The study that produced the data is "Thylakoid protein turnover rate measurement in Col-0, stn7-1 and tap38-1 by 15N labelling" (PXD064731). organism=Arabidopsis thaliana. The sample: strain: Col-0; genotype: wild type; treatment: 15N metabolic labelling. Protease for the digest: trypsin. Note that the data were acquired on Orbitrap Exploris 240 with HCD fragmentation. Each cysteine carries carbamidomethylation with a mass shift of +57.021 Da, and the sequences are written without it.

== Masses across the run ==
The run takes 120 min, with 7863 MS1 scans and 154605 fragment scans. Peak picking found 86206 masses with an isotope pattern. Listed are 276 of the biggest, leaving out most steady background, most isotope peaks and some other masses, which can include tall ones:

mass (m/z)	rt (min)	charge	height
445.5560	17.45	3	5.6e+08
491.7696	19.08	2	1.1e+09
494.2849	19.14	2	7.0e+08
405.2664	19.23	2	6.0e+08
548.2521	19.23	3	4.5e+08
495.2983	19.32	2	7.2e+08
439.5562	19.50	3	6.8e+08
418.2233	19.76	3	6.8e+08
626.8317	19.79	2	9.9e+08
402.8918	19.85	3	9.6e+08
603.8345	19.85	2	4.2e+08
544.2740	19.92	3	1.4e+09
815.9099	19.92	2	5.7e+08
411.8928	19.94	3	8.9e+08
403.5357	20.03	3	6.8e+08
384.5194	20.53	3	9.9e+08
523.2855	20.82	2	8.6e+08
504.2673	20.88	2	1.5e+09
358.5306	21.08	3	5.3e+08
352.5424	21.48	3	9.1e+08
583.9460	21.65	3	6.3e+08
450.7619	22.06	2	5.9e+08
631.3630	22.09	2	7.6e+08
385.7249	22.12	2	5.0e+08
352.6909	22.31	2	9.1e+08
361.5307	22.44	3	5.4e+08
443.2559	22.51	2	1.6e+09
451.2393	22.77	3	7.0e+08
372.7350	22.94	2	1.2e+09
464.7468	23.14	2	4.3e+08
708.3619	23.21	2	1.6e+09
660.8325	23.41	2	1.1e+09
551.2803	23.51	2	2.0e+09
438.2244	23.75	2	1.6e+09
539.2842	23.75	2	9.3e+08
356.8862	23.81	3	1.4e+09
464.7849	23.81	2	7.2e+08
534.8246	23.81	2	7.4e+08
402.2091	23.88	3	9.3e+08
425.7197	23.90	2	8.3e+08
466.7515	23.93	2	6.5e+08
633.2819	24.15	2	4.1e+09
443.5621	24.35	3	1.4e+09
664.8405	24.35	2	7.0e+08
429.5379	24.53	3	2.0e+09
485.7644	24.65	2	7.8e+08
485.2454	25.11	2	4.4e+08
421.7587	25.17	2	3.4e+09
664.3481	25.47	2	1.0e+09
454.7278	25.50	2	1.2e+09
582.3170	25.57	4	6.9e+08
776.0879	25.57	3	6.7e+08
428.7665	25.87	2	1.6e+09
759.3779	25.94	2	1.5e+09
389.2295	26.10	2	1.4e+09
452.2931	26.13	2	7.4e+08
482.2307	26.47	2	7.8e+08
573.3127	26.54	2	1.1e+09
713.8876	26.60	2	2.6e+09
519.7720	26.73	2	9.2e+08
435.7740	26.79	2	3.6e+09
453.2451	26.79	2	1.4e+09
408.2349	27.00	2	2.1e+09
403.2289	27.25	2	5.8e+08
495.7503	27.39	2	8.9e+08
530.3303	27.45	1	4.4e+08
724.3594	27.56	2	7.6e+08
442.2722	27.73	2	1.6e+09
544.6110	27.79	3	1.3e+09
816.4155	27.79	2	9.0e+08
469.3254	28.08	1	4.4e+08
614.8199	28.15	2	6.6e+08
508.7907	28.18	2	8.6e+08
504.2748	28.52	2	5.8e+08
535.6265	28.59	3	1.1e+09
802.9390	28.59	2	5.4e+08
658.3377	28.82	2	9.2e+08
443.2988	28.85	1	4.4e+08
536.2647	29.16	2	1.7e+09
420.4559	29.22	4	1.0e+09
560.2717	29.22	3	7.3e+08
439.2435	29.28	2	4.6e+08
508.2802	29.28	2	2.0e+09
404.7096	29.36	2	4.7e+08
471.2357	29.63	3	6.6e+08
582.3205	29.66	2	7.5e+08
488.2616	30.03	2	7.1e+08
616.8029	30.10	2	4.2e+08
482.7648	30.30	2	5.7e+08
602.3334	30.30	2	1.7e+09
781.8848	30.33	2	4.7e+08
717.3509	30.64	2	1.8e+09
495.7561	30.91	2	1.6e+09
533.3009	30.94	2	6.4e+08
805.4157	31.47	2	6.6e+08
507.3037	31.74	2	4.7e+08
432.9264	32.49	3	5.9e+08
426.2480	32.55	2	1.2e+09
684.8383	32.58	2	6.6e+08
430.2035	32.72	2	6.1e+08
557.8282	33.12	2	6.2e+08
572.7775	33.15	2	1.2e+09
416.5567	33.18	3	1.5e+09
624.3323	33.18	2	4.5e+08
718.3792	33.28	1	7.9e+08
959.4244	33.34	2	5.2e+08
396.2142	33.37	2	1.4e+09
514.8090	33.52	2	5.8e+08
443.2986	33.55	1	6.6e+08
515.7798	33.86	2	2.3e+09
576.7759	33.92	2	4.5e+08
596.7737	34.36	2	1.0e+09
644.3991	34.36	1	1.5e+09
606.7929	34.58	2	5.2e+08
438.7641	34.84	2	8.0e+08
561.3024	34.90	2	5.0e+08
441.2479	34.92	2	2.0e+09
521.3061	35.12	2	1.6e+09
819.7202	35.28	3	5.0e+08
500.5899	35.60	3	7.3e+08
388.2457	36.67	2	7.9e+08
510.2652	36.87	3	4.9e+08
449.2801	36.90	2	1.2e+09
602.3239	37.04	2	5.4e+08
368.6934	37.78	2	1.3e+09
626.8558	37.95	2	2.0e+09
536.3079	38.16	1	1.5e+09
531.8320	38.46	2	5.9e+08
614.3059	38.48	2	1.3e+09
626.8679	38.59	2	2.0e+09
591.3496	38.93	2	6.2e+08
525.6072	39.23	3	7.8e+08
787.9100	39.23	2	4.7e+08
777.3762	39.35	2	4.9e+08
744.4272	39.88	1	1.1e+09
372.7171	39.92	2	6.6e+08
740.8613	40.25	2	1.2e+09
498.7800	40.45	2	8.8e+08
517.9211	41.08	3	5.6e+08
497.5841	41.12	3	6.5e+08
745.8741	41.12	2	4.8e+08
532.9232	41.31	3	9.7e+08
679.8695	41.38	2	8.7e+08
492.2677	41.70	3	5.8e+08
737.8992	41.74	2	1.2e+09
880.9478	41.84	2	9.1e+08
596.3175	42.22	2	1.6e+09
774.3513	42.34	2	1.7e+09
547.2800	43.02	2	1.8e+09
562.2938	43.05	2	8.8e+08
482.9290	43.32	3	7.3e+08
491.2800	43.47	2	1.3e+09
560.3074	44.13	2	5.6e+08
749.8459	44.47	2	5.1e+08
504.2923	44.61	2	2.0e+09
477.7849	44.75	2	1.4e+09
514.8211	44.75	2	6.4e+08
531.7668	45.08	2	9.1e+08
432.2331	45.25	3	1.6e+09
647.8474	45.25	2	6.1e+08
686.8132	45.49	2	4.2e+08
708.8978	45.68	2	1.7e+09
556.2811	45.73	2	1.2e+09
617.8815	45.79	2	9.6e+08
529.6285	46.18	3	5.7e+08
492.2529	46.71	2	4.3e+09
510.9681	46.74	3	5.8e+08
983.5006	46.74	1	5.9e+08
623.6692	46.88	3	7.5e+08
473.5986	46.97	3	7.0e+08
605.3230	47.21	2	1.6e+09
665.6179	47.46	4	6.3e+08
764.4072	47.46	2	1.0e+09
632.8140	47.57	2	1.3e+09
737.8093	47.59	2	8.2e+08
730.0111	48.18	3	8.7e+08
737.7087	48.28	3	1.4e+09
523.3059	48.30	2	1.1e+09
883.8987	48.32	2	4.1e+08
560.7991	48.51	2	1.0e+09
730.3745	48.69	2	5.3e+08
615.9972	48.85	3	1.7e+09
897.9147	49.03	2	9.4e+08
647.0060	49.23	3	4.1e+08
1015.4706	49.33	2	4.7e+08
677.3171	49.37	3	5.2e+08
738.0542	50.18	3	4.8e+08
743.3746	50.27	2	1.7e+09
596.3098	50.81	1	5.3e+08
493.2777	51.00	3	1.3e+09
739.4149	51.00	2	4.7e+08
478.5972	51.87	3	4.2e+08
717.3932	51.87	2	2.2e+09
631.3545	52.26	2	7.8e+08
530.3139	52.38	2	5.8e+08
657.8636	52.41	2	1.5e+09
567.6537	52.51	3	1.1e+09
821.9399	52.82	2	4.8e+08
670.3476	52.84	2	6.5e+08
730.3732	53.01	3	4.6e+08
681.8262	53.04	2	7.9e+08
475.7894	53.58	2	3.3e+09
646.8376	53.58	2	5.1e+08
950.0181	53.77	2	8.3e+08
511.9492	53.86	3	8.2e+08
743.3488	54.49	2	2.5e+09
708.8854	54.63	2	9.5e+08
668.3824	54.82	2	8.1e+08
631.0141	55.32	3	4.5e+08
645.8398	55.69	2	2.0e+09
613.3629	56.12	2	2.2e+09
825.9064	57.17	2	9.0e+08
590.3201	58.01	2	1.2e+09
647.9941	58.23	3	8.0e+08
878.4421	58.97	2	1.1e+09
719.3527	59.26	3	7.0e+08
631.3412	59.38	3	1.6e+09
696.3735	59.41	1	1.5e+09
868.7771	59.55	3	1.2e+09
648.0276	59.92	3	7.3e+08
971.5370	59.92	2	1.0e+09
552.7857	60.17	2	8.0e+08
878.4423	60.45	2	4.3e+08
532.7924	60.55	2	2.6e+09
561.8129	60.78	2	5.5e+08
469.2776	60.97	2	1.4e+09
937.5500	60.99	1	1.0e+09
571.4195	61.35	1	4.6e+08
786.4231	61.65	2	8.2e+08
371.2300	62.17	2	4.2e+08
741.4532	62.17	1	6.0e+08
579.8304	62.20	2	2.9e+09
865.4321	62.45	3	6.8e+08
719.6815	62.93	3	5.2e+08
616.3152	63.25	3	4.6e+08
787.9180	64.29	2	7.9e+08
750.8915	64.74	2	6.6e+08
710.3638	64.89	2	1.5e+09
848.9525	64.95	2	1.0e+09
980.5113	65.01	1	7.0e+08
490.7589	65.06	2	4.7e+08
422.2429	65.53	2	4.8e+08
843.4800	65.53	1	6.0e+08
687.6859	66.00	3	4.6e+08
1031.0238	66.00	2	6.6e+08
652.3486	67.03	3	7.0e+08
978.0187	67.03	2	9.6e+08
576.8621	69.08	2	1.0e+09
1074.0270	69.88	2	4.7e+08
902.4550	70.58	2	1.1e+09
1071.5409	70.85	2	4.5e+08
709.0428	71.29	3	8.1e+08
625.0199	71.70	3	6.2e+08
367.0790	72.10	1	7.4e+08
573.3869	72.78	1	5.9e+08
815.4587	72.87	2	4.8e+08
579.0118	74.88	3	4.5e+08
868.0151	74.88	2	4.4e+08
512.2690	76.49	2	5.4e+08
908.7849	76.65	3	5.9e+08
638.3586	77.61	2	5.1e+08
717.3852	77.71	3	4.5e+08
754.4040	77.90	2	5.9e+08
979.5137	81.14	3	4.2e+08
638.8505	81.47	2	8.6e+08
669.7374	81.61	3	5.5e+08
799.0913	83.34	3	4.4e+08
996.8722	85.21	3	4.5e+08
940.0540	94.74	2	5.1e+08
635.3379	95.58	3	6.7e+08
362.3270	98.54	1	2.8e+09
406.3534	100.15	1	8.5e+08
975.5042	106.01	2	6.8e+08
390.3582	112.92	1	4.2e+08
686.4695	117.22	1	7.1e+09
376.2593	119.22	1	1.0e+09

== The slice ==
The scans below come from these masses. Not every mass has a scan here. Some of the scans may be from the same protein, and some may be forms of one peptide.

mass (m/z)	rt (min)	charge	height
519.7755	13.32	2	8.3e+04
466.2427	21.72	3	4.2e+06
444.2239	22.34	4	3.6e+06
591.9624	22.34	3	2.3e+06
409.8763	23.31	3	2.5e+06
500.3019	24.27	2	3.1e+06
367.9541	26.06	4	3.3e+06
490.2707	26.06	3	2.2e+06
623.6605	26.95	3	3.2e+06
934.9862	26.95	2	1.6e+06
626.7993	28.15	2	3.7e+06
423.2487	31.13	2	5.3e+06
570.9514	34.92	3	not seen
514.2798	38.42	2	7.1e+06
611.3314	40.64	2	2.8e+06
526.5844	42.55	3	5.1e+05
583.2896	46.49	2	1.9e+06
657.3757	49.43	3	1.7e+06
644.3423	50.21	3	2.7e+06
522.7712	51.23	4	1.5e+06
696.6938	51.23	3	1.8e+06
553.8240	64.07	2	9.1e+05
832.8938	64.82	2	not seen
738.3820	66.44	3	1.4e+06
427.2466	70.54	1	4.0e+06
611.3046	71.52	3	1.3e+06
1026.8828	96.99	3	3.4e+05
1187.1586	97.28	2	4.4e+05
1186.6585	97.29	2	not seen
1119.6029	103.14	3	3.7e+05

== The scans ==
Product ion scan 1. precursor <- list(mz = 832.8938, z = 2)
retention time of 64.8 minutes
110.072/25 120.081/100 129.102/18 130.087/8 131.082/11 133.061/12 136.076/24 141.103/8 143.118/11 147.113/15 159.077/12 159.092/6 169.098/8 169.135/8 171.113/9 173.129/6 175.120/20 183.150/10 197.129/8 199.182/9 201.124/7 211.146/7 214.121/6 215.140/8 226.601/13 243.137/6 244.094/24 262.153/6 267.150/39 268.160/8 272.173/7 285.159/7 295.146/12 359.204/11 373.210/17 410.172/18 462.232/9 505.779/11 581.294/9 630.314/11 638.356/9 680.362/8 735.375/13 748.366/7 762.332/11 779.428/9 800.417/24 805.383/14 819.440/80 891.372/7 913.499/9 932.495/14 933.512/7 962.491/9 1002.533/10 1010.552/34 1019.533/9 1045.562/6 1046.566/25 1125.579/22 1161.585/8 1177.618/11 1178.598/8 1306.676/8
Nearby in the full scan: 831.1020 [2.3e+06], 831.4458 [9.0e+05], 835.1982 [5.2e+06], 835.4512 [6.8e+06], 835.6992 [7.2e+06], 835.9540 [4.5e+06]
Best candidate: DQDQMNIPFLSAER picked at isotope +1
Assignment confidence: 85%
Next best: nothing close
Protein: DNA-directed RNA polymerase subunit beta'' (rpoC2, P56764)
Ion assignments:
175.12 y1
462.23 y4
819.44 y7
1046.57 y9
1177.62 y10
244.09 b2
120.08 imm. F

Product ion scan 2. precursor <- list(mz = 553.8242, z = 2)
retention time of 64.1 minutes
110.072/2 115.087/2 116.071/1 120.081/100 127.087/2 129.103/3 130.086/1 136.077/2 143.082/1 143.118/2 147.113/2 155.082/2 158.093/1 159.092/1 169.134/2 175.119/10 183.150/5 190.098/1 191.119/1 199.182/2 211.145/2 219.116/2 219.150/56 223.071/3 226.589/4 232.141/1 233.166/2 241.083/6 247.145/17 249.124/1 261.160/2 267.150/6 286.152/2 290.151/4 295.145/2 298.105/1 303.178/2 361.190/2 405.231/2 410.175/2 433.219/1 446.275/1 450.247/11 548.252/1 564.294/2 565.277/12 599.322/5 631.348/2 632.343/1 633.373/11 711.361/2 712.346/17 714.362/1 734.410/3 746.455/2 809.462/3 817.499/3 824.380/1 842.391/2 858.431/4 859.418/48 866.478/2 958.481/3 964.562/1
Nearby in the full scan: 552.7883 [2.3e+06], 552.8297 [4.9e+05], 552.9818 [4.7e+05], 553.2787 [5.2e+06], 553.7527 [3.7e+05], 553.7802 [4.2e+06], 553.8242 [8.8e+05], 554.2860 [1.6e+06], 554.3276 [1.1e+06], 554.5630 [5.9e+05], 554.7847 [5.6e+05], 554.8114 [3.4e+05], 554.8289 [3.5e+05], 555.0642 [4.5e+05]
Best candidate: AAFALPTFLR
Assignment confidence: 99%
Next best: nothing close
Protein: Spermine synthase (SPMS, Q94BN2)
Ion assignments:
175.12 y1
633.37 y5
746.46 y6
817.50 y7
964.56 y8
143.08 b2
290.15 b3
361.19 b4
158.09 y1-NH3
115.09 a2
120.08 imm. F

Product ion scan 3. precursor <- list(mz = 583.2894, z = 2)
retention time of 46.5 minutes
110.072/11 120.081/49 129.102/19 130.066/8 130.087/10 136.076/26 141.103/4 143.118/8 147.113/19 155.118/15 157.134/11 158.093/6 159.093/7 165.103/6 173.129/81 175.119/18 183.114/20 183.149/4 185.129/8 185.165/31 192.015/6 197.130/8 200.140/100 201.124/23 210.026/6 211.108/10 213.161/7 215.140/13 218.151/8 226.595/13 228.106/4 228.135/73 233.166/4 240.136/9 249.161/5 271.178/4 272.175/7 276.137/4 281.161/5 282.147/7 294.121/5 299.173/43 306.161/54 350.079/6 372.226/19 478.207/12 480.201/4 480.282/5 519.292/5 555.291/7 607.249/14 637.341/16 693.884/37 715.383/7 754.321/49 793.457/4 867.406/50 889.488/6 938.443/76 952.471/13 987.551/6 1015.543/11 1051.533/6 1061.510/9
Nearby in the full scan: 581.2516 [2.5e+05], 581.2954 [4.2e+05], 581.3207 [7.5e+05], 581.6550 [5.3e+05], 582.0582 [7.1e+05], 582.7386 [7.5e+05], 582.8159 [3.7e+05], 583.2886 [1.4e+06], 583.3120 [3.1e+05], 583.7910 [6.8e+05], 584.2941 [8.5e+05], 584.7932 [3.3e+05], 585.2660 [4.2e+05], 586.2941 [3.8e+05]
Best candidate: NLALFEGDMR
Assignment confidence: 99%
Next best: nothing close
Protein: DNA-directed RNA polymerase subunit beta'' (rpoC2, P56764)
Ion assignments:
175.12 y1
306.16 y2
478.21 y4
607.25 y5
754.32 y6
867.41 y7
938.44 y8
1051.53 y9
228.14 b2
299.17 b3
158.09 y1-NH3
211.11 b2-NH3
281.16 b3-H2O
282.15 b3-NH3
200.14 a2
271.18 a3
157.13 internal LA-CO
185.13 internal LA
120.08 imm. F

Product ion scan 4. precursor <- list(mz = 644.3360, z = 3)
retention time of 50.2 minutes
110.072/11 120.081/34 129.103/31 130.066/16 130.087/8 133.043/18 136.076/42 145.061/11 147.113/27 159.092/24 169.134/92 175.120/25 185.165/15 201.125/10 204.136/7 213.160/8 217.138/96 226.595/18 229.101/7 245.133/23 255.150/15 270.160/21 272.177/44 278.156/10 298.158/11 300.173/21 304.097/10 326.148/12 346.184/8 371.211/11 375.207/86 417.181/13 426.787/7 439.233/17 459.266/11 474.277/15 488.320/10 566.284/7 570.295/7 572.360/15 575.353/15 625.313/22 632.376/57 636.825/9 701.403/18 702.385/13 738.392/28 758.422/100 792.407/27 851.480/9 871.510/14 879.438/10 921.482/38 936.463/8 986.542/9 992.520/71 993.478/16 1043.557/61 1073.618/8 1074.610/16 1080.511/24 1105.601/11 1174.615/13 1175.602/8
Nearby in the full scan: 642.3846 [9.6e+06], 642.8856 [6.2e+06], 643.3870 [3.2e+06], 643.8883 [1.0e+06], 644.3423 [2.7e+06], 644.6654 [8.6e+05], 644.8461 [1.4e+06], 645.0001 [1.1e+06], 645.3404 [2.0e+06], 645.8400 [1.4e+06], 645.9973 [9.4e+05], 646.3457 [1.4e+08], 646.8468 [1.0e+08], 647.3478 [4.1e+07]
Best candidate: TSHLWILSGGSCGSSLIR
Assignment confidence: 99%
Next best: nothing close
Protein: DNA-directed RNA polymerase subunit beta'' (rpoC2, P56764)
Ion assignments:
175.12 y1
488.32 y4
575.35 y5
632.38 y6
792.41 y7
879.44 y8
936.46 y9
993.48 y10
1080.51 y11
326.15 b3
439.23 b4
625.31 b5
738.39 b6
851.48 b7
570.30 b11++
1175.60 y12-H2O
110.07 imm. H
133.04 imm. C(cam)
159.09 imm. W
Likely interfering peptide: LMGDLGQVVPMK, 2+, precursor 644.35. Ions: y1 147.11, b2 245.13, y2 278.16, y3 375.21, b4 417.18, y4 474.28, y6 701.40, y7 758.42, y8 871.51, y9 986.54, y10 1043.56

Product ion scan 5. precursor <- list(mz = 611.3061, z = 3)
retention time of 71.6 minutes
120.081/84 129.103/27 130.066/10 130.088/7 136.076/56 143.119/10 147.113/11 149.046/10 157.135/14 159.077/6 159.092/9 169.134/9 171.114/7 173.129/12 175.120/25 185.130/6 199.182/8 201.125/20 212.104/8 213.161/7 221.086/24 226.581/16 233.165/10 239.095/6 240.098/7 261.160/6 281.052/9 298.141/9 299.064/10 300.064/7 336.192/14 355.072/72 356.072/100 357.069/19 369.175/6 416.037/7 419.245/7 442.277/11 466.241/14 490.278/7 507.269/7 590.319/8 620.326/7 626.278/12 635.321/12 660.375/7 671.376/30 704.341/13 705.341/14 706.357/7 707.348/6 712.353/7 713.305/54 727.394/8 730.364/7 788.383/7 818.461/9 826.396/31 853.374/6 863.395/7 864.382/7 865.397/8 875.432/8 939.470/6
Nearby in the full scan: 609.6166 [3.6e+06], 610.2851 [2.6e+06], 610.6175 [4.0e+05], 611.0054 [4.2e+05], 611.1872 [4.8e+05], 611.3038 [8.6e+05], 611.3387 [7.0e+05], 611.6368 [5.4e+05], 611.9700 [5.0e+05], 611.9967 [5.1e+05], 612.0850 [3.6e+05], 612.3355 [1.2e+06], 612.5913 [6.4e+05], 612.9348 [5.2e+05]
Best candidate: EGLSLTEYIISCYGAR
Assignment confidence: 90%
Next best: nothing close
Protein: DNA-directed RNA polymerase subunit beta'' (rpoC2, P56764)
Ion assignments:
175.12 y1
466.24 y4
626.28 y5
713.31 y6
826.40 y7
939.47 y8
730.36 b7
369.18 b4-H2O
712.35 b7-H2O
159.08 a2
136.08 imm. Y

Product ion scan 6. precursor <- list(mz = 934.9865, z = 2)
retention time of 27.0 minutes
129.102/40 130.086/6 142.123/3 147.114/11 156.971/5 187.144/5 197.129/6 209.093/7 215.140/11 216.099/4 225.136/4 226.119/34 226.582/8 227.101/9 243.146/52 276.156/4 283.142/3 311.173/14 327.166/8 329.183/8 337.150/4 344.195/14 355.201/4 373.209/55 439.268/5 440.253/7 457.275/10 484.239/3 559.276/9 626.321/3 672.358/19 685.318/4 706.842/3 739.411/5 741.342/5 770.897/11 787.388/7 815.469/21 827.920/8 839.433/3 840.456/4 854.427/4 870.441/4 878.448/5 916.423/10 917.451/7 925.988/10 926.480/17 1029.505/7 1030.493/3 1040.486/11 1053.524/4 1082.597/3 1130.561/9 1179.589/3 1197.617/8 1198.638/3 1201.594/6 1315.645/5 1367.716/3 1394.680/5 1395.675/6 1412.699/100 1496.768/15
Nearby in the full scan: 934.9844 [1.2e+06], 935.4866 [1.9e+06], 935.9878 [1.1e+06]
Best candidate: LTNKPNATIEDLGEPEK
Assignment confidence: 99%
Next best: nothing close
Protein: PsbP domain-containing protein 6, chloroplastic (PPD6, Q9LXX5)
Ion assignments:
147.11 y1
276.16 y2
373.21 y3
559.28 y5
672.36 y6
787.39 y7
916.42 y8
1029.51 y9
1130.56 y10
1201.59 y11
1315.65 y12
1412.70 y13
706.84 y13++
770.90 y14++
827.92 y15++
878.45 y16++
215.14 b2
329.18 b3
457.28 b4
739.41 b7
840.46 b8
1082.60 b10
1197.62 b11
1367.72 b13
1496.77 b14
129.10 y1-H2O
130.09 y1-NH3
355.20 y3-H2O
484.24 y4-H2O
1394.68 y13-H2O
1395.68 y13-NH3
197.13 b2-H2O
311.17 b3-H2O
439.27 b4-H2O
440.25 b4-NH3
1179.59 b11-H2O
187.14 a2
925.99 p-H2O++
926.48 p-NH3++
209.09 internal EP-H2O
216.10 internal TN
227.10 internal EP
243.15 internal NK
283.14 internal PNA
344.20 internal TNK
626.32 internal PNATIE

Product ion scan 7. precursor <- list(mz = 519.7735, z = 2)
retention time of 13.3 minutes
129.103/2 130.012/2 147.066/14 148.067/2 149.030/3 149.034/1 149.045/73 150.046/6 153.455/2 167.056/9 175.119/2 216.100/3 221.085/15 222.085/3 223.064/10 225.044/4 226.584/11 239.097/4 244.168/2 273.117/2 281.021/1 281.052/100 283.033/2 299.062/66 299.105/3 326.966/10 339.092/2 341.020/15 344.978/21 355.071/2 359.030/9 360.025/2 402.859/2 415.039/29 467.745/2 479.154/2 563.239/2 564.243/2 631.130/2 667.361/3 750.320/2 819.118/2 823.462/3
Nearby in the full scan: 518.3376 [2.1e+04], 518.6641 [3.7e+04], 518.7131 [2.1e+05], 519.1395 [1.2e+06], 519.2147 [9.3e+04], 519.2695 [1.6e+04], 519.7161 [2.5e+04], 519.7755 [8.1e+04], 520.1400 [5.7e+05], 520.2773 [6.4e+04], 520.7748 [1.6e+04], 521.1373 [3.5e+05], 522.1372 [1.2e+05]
Best candidate: SQGVQIHNR
Assignment confidence: 85%
Next best: nothing close
Protein: DNA-directed RNA polymerase subunit beta'' (rpoC2, P56764)
Ion assignments:
175.12 y1
667.36 y5
823.46 y7
216.10 b2
273.12 b3
467.75 y8-NH3++

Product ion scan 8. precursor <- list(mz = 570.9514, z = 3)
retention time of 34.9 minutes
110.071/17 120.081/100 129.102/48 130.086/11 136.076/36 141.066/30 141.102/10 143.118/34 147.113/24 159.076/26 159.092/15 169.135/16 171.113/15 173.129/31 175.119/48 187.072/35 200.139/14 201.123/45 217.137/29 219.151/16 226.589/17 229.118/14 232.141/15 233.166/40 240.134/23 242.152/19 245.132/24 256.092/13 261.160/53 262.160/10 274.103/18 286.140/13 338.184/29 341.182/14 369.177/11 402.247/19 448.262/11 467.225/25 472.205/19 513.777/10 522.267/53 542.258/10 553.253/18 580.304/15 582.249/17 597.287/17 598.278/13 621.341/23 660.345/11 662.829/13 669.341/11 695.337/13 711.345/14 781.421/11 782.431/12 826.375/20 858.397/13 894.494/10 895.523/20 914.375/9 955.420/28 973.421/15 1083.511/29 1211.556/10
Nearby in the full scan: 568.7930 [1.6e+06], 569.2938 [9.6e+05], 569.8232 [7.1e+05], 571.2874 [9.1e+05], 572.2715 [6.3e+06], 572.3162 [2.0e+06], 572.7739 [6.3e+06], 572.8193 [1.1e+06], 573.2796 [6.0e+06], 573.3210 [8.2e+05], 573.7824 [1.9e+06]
Best candidate: ADSIIQKEDMIEYR
Assignment confidence: 99%
Next best: nothing close
Protein: DNA-directed RNA polymerase subunit beta'' (rpoC2, P56764)
Ion assignments:
175.12 y1
338.18 y2
467.23 y3
580.30 y4
711.35 y5
826.38 y6
955.42 y7
1083.51 y8
542.26 y8++
1211.56 y9
662.83 y10++
187.07 b2
274.10 b3
597.29 y9-H2O++
256.09 b3-H2O
369.18 b4-H2O
159.08 a2
136.08 imm. Y

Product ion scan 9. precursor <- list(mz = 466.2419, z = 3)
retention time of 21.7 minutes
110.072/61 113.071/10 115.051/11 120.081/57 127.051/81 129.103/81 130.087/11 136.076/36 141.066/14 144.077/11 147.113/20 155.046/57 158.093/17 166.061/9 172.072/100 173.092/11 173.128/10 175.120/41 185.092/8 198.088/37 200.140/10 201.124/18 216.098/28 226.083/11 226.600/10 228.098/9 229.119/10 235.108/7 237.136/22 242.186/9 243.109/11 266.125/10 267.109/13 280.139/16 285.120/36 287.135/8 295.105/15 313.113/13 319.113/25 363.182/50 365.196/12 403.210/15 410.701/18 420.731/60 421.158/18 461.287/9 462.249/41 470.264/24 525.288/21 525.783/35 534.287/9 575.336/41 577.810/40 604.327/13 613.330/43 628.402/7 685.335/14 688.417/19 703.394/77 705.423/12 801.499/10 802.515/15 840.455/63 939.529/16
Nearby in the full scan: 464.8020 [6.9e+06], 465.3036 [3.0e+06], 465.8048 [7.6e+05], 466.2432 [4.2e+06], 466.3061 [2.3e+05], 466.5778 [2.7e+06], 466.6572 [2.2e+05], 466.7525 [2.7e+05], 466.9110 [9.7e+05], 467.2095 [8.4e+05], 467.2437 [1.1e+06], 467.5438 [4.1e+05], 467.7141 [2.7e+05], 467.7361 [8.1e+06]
Best candidate: GNASQVHQLVGMR
Assignment confidence: 99%
Next best: nothing close
Protein: DNA-directed RNA polymerase subunit beta'' (rpoC2, P56764)
Ion assignments:
175.12 y1
363.18 y3
462.25 y4
575.34 y5
703.39 y6
840.46 y7
420.73 y7++
939.53 y8
470.26 y8++
577.81 y10++
613.33 y11++
172.07 b2
243.11 b3
158.09 y1-NH3
525.78 y9-NH3++
604.33 y11-H2O++
155.05 b2-NH3
226.08 b3-NH3
313.11 b4-NH3
144.08 a2
198.09 internal SQ-H2O
216.10 internal SQ
237.14 internal VH
266.13 internal HQ
287.14 internal ASQ
365.20 internal QVH
110.07 imm. H

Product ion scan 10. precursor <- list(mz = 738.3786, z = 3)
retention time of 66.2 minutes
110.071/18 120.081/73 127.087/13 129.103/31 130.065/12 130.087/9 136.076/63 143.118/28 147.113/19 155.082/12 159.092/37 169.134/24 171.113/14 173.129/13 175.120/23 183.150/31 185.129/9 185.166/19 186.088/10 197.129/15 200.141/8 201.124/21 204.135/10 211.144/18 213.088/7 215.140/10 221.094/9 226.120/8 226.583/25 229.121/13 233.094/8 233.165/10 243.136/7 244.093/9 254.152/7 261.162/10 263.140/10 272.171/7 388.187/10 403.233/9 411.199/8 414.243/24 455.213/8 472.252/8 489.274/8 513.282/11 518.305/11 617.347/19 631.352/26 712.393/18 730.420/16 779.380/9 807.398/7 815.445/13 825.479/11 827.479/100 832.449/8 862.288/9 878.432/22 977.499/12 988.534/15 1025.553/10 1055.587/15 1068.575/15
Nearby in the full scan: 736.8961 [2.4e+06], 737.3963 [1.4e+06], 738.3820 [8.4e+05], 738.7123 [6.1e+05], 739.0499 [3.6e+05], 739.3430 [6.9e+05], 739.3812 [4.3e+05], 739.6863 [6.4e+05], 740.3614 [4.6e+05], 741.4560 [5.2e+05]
Best candidate: GLMSDPQGQMIDLPIQSNLR
Assignment confidence: 90%
Next best: nothing close
Protein: DNA-directed RNA polymerase subunit beta'' (rpoC2, P56764)
Ion assignments:
175.12 y1
489.27 y4
617.35 y5
730.42 y6
827.48 y7
414.24 y7++
1055.59 y9
171.11 b2
472.25 y4-NH3
143.12 a2
411.20 internal PQGQ

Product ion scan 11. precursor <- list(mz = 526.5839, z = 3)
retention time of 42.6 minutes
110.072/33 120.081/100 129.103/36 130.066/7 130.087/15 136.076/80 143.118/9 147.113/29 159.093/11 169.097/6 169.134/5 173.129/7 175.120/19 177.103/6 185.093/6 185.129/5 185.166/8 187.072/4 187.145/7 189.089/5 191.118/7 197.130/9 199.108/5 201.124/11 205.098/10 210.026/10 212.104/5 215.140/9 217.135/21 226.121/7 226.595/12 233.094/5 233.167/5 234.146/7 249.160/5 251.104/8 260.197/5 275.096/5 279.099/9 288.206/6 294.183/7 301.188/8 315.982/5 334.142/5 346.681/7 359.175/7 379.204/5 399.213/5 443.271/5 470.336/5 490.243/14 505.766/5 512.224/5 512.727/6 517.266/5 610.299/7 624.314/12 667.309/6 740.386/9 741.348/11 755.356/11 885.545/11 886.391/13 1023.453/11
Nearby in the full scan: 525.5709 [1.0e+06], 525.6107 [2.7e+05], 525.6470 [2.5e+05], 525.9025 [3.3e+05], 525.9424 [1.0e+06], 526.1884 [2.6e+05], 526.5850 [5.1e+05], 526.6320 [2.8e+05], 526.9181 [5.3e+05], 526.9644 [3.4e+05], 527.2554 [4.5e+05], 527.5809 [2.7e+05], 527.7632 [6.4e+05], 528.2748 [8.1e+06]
Best candidate: PFNPVHMMSFSGAR
Assignment confidence: 99%
Next best: nothing close
Protein: DNA-directed RNA polymerase subunit beta'' (rpoC2, P56764)
Ion assignments:
175.12 y1
624.31 y6
755.36 y7
886.39 y8
1023.45 y9
512.22 y9++
610.30 y11++
667.31 y12++
359.18 b3
346.68 b6++
512.73 b9-NH3++
217.14 a2
110.07 imm. H
120.08 imm. F

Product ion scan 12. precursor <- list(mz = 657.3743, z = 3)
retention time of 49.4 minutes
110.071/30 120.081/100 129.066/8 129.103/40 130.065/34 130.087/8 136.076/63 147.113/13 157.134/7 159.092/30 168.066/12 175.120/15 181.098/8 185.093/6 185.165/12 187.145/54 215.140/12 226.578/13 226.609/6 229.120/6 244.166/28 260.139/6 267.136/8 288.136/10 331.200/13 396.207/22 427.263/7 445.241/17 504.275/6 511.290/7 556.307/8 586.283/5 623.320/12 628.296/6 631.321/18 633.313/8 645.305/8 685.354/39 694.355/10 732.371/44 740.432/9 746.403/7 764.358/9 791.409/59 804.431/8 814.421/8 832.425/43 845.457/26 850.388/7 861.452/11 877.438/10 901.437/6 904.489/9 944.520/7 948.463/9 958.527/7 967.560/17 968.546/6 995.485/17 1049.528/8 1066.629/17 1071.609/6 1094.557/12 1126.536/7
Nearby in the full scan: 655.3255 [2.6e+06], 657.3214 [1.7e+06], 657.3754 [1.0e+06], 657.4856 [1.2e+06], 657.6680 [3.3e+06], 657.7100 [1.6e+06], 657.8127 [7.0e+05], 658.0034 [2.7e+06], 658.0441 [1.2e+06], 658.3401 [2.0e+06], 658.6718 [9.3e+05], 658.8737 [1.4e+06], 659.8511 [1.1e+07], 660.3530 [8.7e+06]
Best candidate: GLKENVVLGGVIPAGTGFNK
Assignment confidence: 90%
Next best: nothing close
Protein: DNA-directed RNA polymerase subunit beta'' (rpoC2, P56764)
Ion assignments:
147.11 y1
623.32 y6
694.36 y7
791.41 y8
396.21 y8++
904.49 y9
740.43 b7
427.26 b8++
967.56 b10
1066.63 b11
129.10 y1-H2O
130.09 y1-NH3
120.08 imm. F

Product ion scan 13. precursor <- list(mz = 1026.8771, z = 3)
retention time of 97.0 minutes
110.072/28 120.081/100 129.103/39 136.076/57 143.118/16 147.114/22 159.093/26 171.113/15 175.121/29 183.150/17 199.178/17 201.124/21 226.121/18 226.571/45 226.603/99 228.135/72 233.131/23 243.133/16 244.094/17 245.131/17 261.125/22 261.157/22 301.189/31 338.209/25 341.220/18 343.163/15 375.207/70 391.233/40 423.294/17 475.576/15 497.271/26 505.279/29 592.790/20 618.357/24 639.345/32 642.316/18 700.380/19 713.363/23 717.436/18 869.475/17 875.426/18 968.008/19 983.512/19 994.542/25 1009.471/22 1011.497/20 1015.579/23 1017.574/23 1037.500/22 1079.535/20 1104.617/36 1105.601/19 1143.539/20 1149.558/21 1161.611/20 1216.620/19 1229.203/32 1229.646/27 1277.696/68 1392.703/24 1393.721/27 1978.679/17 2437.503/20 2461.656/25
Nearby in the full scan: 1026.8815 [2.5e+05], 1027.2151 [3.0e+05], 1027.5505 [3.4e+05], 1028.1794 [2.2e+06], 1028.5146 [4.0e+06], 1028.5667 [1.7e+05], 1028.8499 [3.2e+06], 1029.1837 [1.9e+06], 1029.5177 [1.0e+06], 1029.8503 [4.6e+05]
Best candidate: INSYLIDEN(deam)GIILNLDPYSNVVLNPFK
Assignment confidence: 70%
Next best: INSYLIDENGIILN(deam)LDPYSNVVLNPFK [10%]; INSYLIDENGIILNLDPYSNVVLNPFK picked at isotope +1 [5%]
A deamidated peptide is hard to tell from a heavier isotope of the unmodified one.
Protein: DNA-directed RNA polymerase subunit beta'' (rpoC2, P56764)
Ion assignments (top candidate):
147.11 y1
391.23 y3
505.28 y4
618.36 y5
717.44 y6
1017.57 y9
1277.70 y11
639.35 y11++
1392.70 y12
228.14 b2
129.10 y1-H2O
341.22 internal ILN
343.16 internal NLD
120.08 imm. F
136.08 imm. Y

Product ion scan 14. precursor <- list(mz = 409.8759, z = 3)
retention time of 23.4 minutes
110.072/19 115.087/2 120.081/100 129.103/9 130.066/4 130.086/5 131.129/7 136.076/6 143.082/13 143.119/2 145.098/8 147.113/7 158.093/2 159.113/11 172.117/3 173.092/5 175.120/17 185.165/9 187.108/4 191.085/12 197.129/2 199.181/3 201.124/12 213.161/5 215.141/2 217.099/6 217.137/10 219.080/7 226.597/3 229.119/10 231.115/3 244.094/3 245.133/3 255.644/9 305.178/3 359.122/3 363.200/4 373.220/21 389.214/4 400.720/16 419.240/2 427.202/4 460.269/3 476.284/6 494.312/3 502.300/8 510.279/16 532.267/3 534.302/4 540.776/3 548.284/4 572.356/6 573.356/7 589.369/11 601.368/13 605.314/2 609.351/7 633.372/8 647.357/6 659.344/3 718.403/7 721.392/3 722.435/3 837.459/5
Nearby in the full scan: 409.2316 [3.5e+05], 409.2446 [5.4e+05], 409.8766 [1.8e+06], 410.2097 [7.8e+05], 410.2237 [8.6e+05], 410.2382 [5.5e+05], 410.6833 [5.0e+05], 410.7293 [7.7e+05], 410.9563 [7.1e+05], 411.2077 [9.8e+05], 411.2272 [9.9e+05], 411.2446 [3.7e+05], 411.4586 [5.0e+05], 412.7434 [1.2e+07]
Best candidate: FNEDLVHPTR
Assignment confidence: 99%
Next best: nothing close
Protein: DNA-directed RNA polymerase subunit beta'' (rpoC2, P56764)
Ion assignments:
175.12 y1
373.22 y3
510.28 y4
255.64 y4++
609.35 y5
305.18 y5++
722.44 y6
837.46 y7
540.78 y9++
158.09 y1-NH3
532.27 y9-NH3++
185.17 internal LV-CO
201.12 internal DL-CO
213.16 internal LV
229.12 internal DL
244.09 internal NE
359.12 internal NED
110.07 imm. H
120.08 imm. F

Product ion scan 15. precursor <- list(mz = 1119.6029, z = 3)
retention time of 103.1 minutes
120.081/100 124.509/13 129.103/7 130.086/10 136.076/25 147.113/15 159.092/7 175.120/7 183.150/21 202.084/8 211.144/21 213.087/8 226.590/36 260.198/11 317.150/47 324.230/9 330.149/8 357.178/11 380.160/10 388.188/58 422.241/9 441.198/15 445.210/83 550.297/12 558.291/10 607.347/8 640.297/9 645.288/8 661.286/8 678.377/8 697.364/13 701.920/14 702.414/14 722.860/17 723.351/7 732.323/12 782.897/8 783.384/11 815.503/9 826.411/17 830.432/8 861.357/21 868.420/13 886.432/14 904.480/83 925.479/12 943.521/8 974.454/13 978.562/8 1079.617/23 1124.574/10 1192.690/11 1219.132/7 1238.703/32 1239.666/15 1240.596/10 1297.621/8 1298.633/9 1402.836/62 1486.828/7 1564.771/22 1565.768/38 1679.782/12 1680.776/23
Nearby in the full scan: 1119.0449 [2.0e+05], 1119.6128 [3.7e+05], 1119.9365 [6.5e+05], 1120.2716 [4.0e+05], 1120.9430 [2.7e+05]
Best candidate: NSSGPLGTATPISNFYSFLPLLTYNQISLIK
Assignment confidence: 90%
Next best: nothing close
Protein: DNA-directed RNA polymerase subunit beta'' (rpoC2, P56764)
Ion assignments:
147.11 y1
260.20 y2
815.50 y7
978.56 y8
1079.62 y9
1192.69 y10
1402.84 y12
701.92 y12++
202.08 b2
886.43 b10
1297.62 b14
129.10 y1-H2O
130.09 y1-NH3
868.42 b10-H2O
324.23 internal LPL
120.08 imm. F
136.08 imm. Y
1298.63 b14 M+1

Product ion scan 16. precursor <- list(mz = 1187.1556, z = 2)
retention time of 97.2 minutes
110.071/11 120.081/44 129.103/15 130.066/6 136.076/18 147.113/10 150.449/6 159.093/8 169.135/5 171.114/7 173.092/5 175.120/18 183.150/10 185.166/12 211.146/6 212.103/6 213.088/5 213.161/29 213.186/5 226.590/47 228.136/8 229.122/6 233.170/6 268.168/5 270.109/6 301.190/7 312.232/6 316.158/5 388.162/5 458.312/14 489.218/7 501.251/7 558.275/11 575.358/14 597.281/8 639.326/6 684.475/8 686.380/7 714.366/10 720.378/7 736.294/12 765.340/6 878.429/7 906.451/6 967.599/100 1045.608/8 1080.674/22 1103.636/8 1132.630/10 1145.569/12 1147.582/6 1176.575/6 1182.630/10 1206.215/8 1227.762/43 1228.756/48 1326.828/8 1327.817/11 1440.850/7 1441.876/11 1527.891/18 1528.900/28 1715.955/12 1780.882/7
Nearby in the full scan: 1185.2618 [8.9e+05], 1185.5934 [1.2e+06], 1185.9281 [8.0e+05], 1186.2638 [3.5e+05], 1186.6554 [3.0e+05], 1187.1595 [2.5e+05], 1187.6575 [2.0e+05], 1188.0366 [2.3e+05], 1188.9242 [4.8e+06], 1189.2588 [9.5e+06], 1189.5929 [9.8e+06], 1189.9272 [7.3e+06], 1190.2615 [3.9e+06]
Best candidate: VLVSEEGMSNVFLPGELIGLLR picked at isotope +1
Assignment confidence: 99%
Next best: nothing close
Protein: DNA-directed RNA polymerase subunit beta'' (rpoC2, P56764)
Ion assignments:
175.12 y1
458.31 y4
684.48 y6
967.60 y9
1080.67 y10
1227.76 y11
1326.83 y12
1440.85 y13
1527.89 y14
1715.96 y16
213.16 b2
312.23 b3
714.37 b7
1145.57 b11
639.33 b6-H2O
185.17 a2
686.38 a7
171.11 internal IG
183.15 internal LP-CO
211.15 internal LP
268.17 internal LPG
120.08 imm. F
1228.76 y11 M+1
1528.90 y14 M+1

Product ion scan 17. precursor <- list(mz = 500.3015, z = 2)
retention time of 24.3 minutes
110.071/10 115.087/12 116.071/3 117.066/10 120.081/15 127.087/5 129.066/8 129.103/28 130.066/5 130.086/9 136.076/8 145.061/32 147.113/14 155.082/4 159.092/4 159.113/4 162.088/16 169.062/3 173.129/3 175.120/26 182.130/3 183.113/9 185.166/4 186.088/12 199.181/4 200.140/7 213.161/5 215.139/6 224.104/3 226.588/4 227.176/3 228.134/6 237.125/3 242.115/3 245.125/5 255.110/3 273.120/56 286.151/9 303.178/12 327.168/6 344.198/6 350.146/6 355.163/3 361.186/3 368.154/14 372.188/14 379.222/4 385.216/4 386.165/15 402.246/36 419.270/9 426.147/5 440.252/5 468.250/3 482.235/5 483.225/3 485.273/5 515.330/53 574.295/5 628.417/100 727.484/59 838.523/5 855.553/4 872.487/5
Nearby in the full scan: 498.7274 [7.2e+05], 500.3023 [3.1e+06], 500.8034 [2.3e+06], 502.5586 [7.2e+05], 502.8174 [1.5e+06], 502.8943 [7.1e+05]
Best candidate: SGQVLIVQR
Assignment confidence: 99%
Next best: nothing close
Protein: DNA-directed RNA polymerase subunit beta'' (rpoC2, P56764)
Ion assignments:
175.12 y1
303.18 y2
402.25 y3
515.33 y4
628.42 y5
727.48 y6
145.06 b2
273.12 b3
372.19 b4
485.27 b5
286.15 y2-NH3
385.22 y3-NH3
838.52 y7-NH3
255.11 b3-H2O
355.16 b4-NH3
468.25 b5-NH3
117.07 a2
245.13 a3
185.17 internal VL-CO
186.09 internal GQ
199.18 internal LI-CO
200.14 internal QV-CO
213.16 internal VL
227.18 internal LI
228.13 internal QV

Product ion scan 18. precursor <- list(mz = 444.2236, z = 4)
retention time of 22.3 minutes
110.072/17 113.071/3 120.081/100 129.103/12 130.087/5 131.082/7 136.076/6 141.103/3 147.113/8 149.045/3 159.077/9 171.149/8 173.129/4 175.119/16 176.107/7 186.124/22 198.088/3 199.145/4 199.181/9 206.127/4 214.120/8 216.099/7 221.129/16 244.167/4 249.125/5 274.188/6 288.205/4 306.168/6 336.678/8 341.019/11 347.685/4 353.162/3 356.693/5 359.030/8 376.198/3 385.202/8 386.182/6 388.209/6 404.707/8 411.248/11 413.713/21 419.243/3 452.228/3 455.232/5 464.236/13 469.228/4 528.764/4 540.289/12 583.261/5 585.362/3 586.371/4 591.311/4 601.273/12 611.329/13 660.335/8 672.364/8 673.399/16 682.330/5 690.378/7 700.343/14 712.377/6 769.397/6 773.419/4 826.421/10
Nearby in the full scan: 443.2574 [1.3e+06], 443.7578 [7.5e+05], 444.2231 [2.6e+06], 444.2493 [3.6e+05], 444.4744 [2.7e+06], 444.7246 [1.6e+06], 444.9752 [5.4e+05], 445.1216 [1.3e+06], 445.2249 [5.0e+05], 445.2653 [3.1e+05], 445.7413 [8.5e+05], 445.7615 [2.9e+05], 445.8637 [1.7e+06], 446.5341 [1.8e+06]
Best candidate: TFHTGGVFTGGTAEHVR
Assignment confidence: 99%
Next best: nothing close
Protein: DNA-directed RNA polymerase subunit beta'' (rpoC2, P56764)
Ion assignments:
175.12 y1
274.19 y2
411.25 y3
206.13 y3++
540.29 y4
611.33 y5
306.17 y5++
712.38 y6
356.69 y6++
769.40 y7
385.20 y7++
826.42 y8
413.71 y8++
464.24 y9++
249.13 b2
386.18 b3
601.27 b6
700.34 b7
347.69 y6-H2O++
376.20 y7-H2O++
404.71 y8-H2O++
455.23 y9-H2O++
528.76 y10-H2O++
583.26 b6-H2O
221.13 a2
131.08 internal TG-CO
159.08 internal TG
198.09 internal TGG-H2O
214.12 internal GGV
216.10 internal TGG
110.07 imm. H
120.08 imm. F

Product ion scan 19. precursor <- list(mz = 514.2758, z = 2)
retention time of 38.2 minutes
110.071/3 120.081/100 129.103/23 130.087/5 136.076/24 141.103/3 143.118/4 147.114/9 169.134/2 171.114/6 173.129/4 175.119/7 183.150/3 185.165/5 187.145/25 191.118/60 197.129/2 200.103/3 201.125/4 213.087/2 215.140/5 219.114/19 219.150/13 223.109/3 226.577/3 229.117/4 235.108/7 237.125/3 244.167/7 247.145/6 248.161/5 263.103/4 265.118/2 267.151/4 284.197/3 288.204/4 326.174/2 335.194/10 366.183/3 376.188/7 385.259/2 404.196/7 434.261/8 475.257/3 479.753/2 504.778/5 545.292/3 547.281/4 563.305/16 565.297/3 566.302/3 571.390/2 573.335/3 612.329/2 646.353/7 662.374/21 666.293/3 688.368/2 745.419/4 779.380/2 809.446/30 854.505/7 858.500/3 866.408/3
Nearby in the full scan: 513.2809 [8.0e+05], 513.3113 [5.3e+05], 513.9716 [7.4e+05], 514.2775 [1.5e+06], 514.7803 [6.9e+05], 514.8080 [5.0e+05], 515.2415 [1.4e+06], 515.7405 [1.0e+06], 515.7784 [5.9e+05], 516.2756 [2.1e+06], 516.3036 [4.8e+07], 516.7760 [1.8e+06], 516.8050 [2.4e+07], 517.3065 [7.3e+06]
Best candidate: AFFVEVSTK
Assignment confidence: 99%
Next best: nothing close
Protein: DNA-directed RNA polymerase subunit beta'' (rpoC2, P56764)
Ion assignments:
147.11 y1
248.16 y2
335.19 y3
434.26 y4
563.31 y5
662.37 y6
809.45 y7
219.11 b2
366.18 b3
129.10 y1-H2O
130.09 y1-NH3
545.29 y5-H2O
191.12 a2
201.13 internal VE-CO
219.15 internal FV-CO
229.12 internal VE
247.15 internal FV
376.19 internal FVE
475.26 internal FVEV
120.08 imm. F
Likely interfering peptide: YSLFDPCK, 2+, precursor 515.24. Ions: y3 404.20, y5 666.29, y6 779.38, y7 866.41

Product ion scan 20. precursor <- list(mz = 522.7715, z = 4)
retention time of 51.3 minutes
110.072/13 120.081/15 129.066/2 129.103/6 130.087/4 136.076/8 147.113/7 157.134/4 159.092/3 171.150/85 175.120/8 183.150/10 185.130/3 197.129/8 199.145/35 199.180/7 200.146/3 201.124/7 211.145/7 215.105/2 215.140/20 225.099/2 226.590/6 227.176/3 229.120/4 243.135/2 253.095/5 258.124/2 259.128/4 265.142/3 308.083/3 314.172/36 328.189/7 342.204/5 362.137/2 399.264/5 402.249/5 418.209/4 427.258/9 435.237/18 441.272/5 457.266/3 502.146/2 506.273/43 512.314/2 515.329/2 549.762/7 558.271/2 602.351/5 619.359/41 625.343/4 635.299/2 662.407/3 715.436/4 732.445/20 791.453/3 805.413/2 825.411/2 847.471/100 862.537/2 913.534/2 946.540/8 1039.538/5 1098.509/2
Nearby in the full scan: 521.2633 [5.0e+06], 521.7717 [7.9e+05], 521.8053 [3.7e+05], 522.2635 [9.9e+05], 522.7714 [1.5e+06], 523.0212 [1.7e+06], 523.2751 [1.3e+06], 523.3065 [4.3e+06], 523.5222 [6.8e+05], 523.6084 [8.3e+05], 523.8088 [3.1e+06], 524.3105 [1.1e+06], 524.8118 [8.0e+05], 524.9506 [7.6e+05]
Best candidate: LIDHFGMAYTSHILDQVK
Assignment confidence: 90%
Next best: nothing close
Protein: DNA-directed RNA polymerase subunit beta'' (rpoC2, P56764)
Ion assignments:
147.11 y1
602.35 y5
715.44 y6
805.41 y14++
227.18 b2
342.20 b3
129.10 y1-H2O
130.09 y1-NH3
199.18 a2
110.07 imm. H
120.08 imm. F
136.08 imm. Y
Likely interfering peptide: VVDLLAPYR, 2+, precursor 523.31. Ions: y1 175.12, b2 199.15, b3 314.17, b4 427.26, y3 435.24, y4 506.27, y5 619.36, y6 732.45, y7 847.47, y8 946.54

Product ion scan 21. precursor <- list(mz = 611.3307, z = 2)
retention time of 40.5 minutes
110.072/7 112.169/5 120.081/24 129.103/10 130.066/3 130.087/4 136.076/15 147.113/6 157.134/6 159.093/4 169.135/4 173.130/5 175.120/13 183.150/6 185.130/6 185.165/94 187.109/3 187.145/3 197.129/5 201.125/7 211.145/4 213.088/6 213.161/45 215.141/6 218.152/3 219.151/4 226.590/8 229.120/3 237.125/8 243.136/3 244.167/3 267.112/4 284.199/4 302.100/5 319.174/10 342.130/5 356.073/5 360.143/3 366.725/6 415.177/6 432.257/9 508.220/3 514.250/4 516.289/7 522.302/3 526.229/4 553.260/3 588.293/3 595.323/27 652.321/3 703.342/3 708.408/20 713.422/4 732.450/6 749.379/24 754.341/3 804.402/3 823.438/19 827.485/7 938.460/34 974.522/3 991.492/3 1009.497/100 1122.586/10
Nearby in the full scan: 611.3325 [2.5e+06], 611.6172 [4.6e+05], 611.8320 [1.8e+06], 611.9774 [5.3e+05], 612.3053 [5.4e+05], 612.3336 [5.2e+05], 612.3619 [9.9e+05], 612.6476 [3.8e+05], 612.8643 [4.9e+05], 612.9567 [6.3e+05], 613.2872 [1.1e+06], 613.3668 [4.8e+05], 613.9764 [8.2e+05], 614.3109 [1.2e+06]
Best candidate: VLADDIYIGSR
Assignment confidence: 99%
Next best: nothing close
Protein: DNA-directed RNA polymerase subunit beta'' (rpoC2, P56764)
Ion assignments:
175.12 y1
319.17 y3
432.26 y4
595.32 y5
708.41 y6
823.44 y7
938.46 y8
1009.50 y9
1122.59 y10
213.16 b2
284.20 b3
514.25 b5
991.49 y9-H2O
185.17 a2
157.13 internal LA-CO
185.13 internal LA
201.13 internal DI-CO
229.12 internal DI
302.10 internal ADD
136.08 imm. Y

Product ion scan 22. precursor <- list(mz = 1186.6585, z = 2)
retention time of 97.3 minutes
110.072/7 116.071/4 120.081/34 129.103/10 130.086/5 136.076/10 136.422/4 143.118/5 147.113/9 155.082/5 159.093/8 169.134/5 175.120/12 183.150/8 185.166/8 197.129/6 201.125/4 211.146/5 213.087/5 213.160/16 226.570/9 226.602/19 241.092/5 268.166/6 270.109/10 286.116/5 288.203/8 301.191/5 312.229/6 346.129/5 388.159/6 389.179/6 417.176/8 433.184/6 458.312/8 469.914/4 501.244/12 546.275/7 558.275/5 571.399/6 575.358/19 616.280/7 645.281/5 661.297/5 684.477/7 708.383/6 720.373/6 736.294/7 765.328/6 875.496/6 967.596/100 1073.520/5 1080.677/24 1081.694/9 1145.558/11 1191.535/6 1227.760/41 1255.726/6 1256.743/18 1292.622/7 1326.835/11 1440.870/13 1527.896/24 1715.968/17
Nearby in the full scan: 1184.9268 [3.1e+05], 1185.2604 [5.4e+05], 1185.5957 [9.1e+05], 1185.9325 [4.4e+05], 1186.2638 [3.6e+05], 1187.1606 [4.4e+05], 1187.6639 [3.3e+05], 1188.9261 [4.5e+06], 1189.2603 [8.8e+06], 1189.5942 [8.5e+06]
Best candidate: VLVSEEGMSNVFLPGELIGLLR
Assignment confidence: 99%
Next best: nothing close
Protein: DNA-directed RNA polymerase subunit beta'' (rpoC2, P56764)
Ion assignments:
175.12 y1
288.20 y2
458.31 y4
571.40 y5
684.48 y6
967.60 y9
1080.68 y10
1227.76 y11
1326.84 y12
1440.87 y13
1527.90 y14
1715.97 y16
213.16 b2
312.23 b3
1145.56 b11
1292.62 b12
185.17 a2
155.08 internal PG
183.15 internal LP-CO
211.15 internal LP
268.17 internal LPG
346.13 internal SEE
120.08 imm. F

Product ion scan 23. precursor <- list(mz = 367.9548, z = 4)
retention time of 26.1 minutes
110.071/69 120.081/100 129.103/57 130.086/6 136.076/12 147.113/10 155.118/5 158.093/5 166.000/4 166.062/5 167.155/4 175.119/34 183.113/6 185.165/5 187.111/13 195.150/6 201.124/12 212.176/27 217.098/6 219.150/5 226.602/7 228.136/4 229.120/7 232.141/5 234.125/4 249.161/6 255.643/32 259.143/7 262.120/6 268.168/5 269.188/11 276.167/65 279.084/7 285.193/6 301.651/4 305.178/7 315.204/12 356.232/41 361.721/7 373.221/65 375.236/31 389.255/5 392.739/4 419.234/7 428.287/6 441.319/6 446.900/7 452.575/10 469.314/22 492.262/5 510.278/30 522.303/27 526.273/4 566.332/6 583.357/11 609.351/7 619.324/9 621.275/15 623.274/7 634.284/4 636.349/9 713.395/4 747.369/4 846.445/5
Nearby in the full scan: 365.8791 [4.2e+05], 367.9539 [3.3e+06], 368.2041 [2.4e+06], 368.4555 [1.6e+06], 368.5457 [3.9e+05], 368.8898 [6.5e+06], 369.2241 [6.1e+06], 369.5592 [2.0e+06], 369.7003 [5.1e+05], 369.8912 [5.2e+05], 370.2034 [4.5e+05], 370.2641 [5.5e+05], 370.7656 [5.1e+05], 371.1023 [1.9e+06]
Relative to scan 14, this peptide measures about 241.18 Da heavier. The peaks in common include scan 14's y1, y3, y4, y4++, y5 and y5++.
Best candidate: IKFNEDLVHPTR
Assignment confidence: 99%
Next best: nothing close
Protein: DNA-directed RNA polymerase subunit beta'' (rpoC2, P56764)
Ion assignments:
175.12 y1
276.17 y2
373.22 y3
187.11 y3++
510.28 y4
255.64 y4++
609.35 y5
305.18 y5++
361.72 y6++
419.23 y7++
452.58 y11+++
389.26 b3
747.37 b6
158.09 y1-NH3
259.14 y2-NH3
201.12 internal DL-CO
229.12 internal DL
234.13 internal FN-CO
262.12 internal FN
110.07 imm. H
120.08 imm. F
Likely interfering peptide: KGVAINFVTR, 3+, precursor 368.89. Ions: b3 285.19, b4 356.23, y3 375.24, b5 469.31, y4 522.30, b6 583.36, y5 636.35

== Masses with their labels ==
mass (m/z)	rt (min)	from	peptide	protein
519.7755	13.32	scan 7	SQGVQIHNR	rpoC2
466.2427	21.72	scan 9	GNASQVHQLVGMR	rpoC2
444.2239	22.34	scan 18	TFHTGGVFTGGTAEHVR	rpoC2
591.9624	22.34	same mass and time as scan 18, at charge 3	TFHTGGVFTGGTAEHVR	rpoC2
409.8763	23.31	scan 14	FNEDLVHPTR	rpoC2
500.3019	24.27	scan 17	SGQVLIVQR	rpoC2
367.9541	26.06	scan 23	IKFNEDLVHPTR	rpoC2
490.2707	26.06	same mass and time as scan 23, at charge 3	IKFNEDLVHPTR	rpoC2
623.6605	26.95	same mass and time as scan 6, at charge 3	LTNKPNATIEDLGEPEK	PPD6
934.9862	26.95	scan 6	LTNKPNATIEDLGEPEK	PPD6
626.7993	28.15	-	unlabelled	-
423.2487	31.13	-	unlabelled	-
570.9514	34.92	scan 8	ADSIIQKEDMIEYR	rpoC2
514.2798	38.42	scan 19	AFFVEVSTK	rpoC2
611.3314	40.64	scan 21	VLADDIYIGSR	rpoC2
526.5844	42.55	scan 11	PFNPVHMMSFSGAR	rpoC2
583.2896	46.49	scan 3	NLALFEGDMR	rpoC2
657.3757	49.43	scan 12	GLKENVVLGGVIPAGTGFNK	rpoC2
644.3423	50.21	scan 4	TSHLWILSGGSCGSSLIR	rpoC2
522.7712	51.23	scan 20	LIDHFGMAYTSHILDQVK	rpoC2
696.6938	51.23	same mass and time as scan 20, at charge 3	LIDHFGMAYTSHILDQVK	rpoC2
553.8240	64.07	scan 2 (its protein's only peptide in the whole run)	AAFALPTFLR	SPMS (rests on one peptide)
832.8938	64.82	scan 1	DQDQMNIPFLSAER picked at isotope +1	rpoC2
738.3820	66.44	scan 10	GLMSDPQGQMIDLPIQSNLR	rpoC2
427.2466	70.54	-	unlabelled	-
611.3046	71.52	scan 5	EGLSLTEYIISCYGAR	rpoC2
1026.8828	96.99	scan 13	INSYLIDEN(deam)GIILNLDPYSNVVLNPFK (uncertain)	rpoC2
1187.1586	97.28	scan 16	VLVSEEGMSNVFLPGELIGLLR picked at isotope +1	rpoC2
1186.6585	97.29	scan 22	VLVSEEGMSNVFLPGELIGLLR	rpoC2
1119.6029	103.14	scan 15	NSSGPLGTATPISNFYSFLPLLTYNQISLIK	rpoC2

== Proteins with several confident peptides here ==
- Scans 1, 3, 4, 5, 7, 8, 9, 10, 11, 12, 13, 14, 15, 16, 17, 18, 19, 20, 21, 22 and 23: 20 peptides of DNA-directed RNA polymerase subunit beta'' (rpoC2, P56764). These scans cover residues 26-43, 124-186, 250-260, 339-355, 362-373, 473-490, 496-509, 636-649, 852-860, 970-1000, 1014-1040, 1083-1091, 1206-1214, 1227-1248, 1306-1325 and 1345-1354 of its 1376 residues.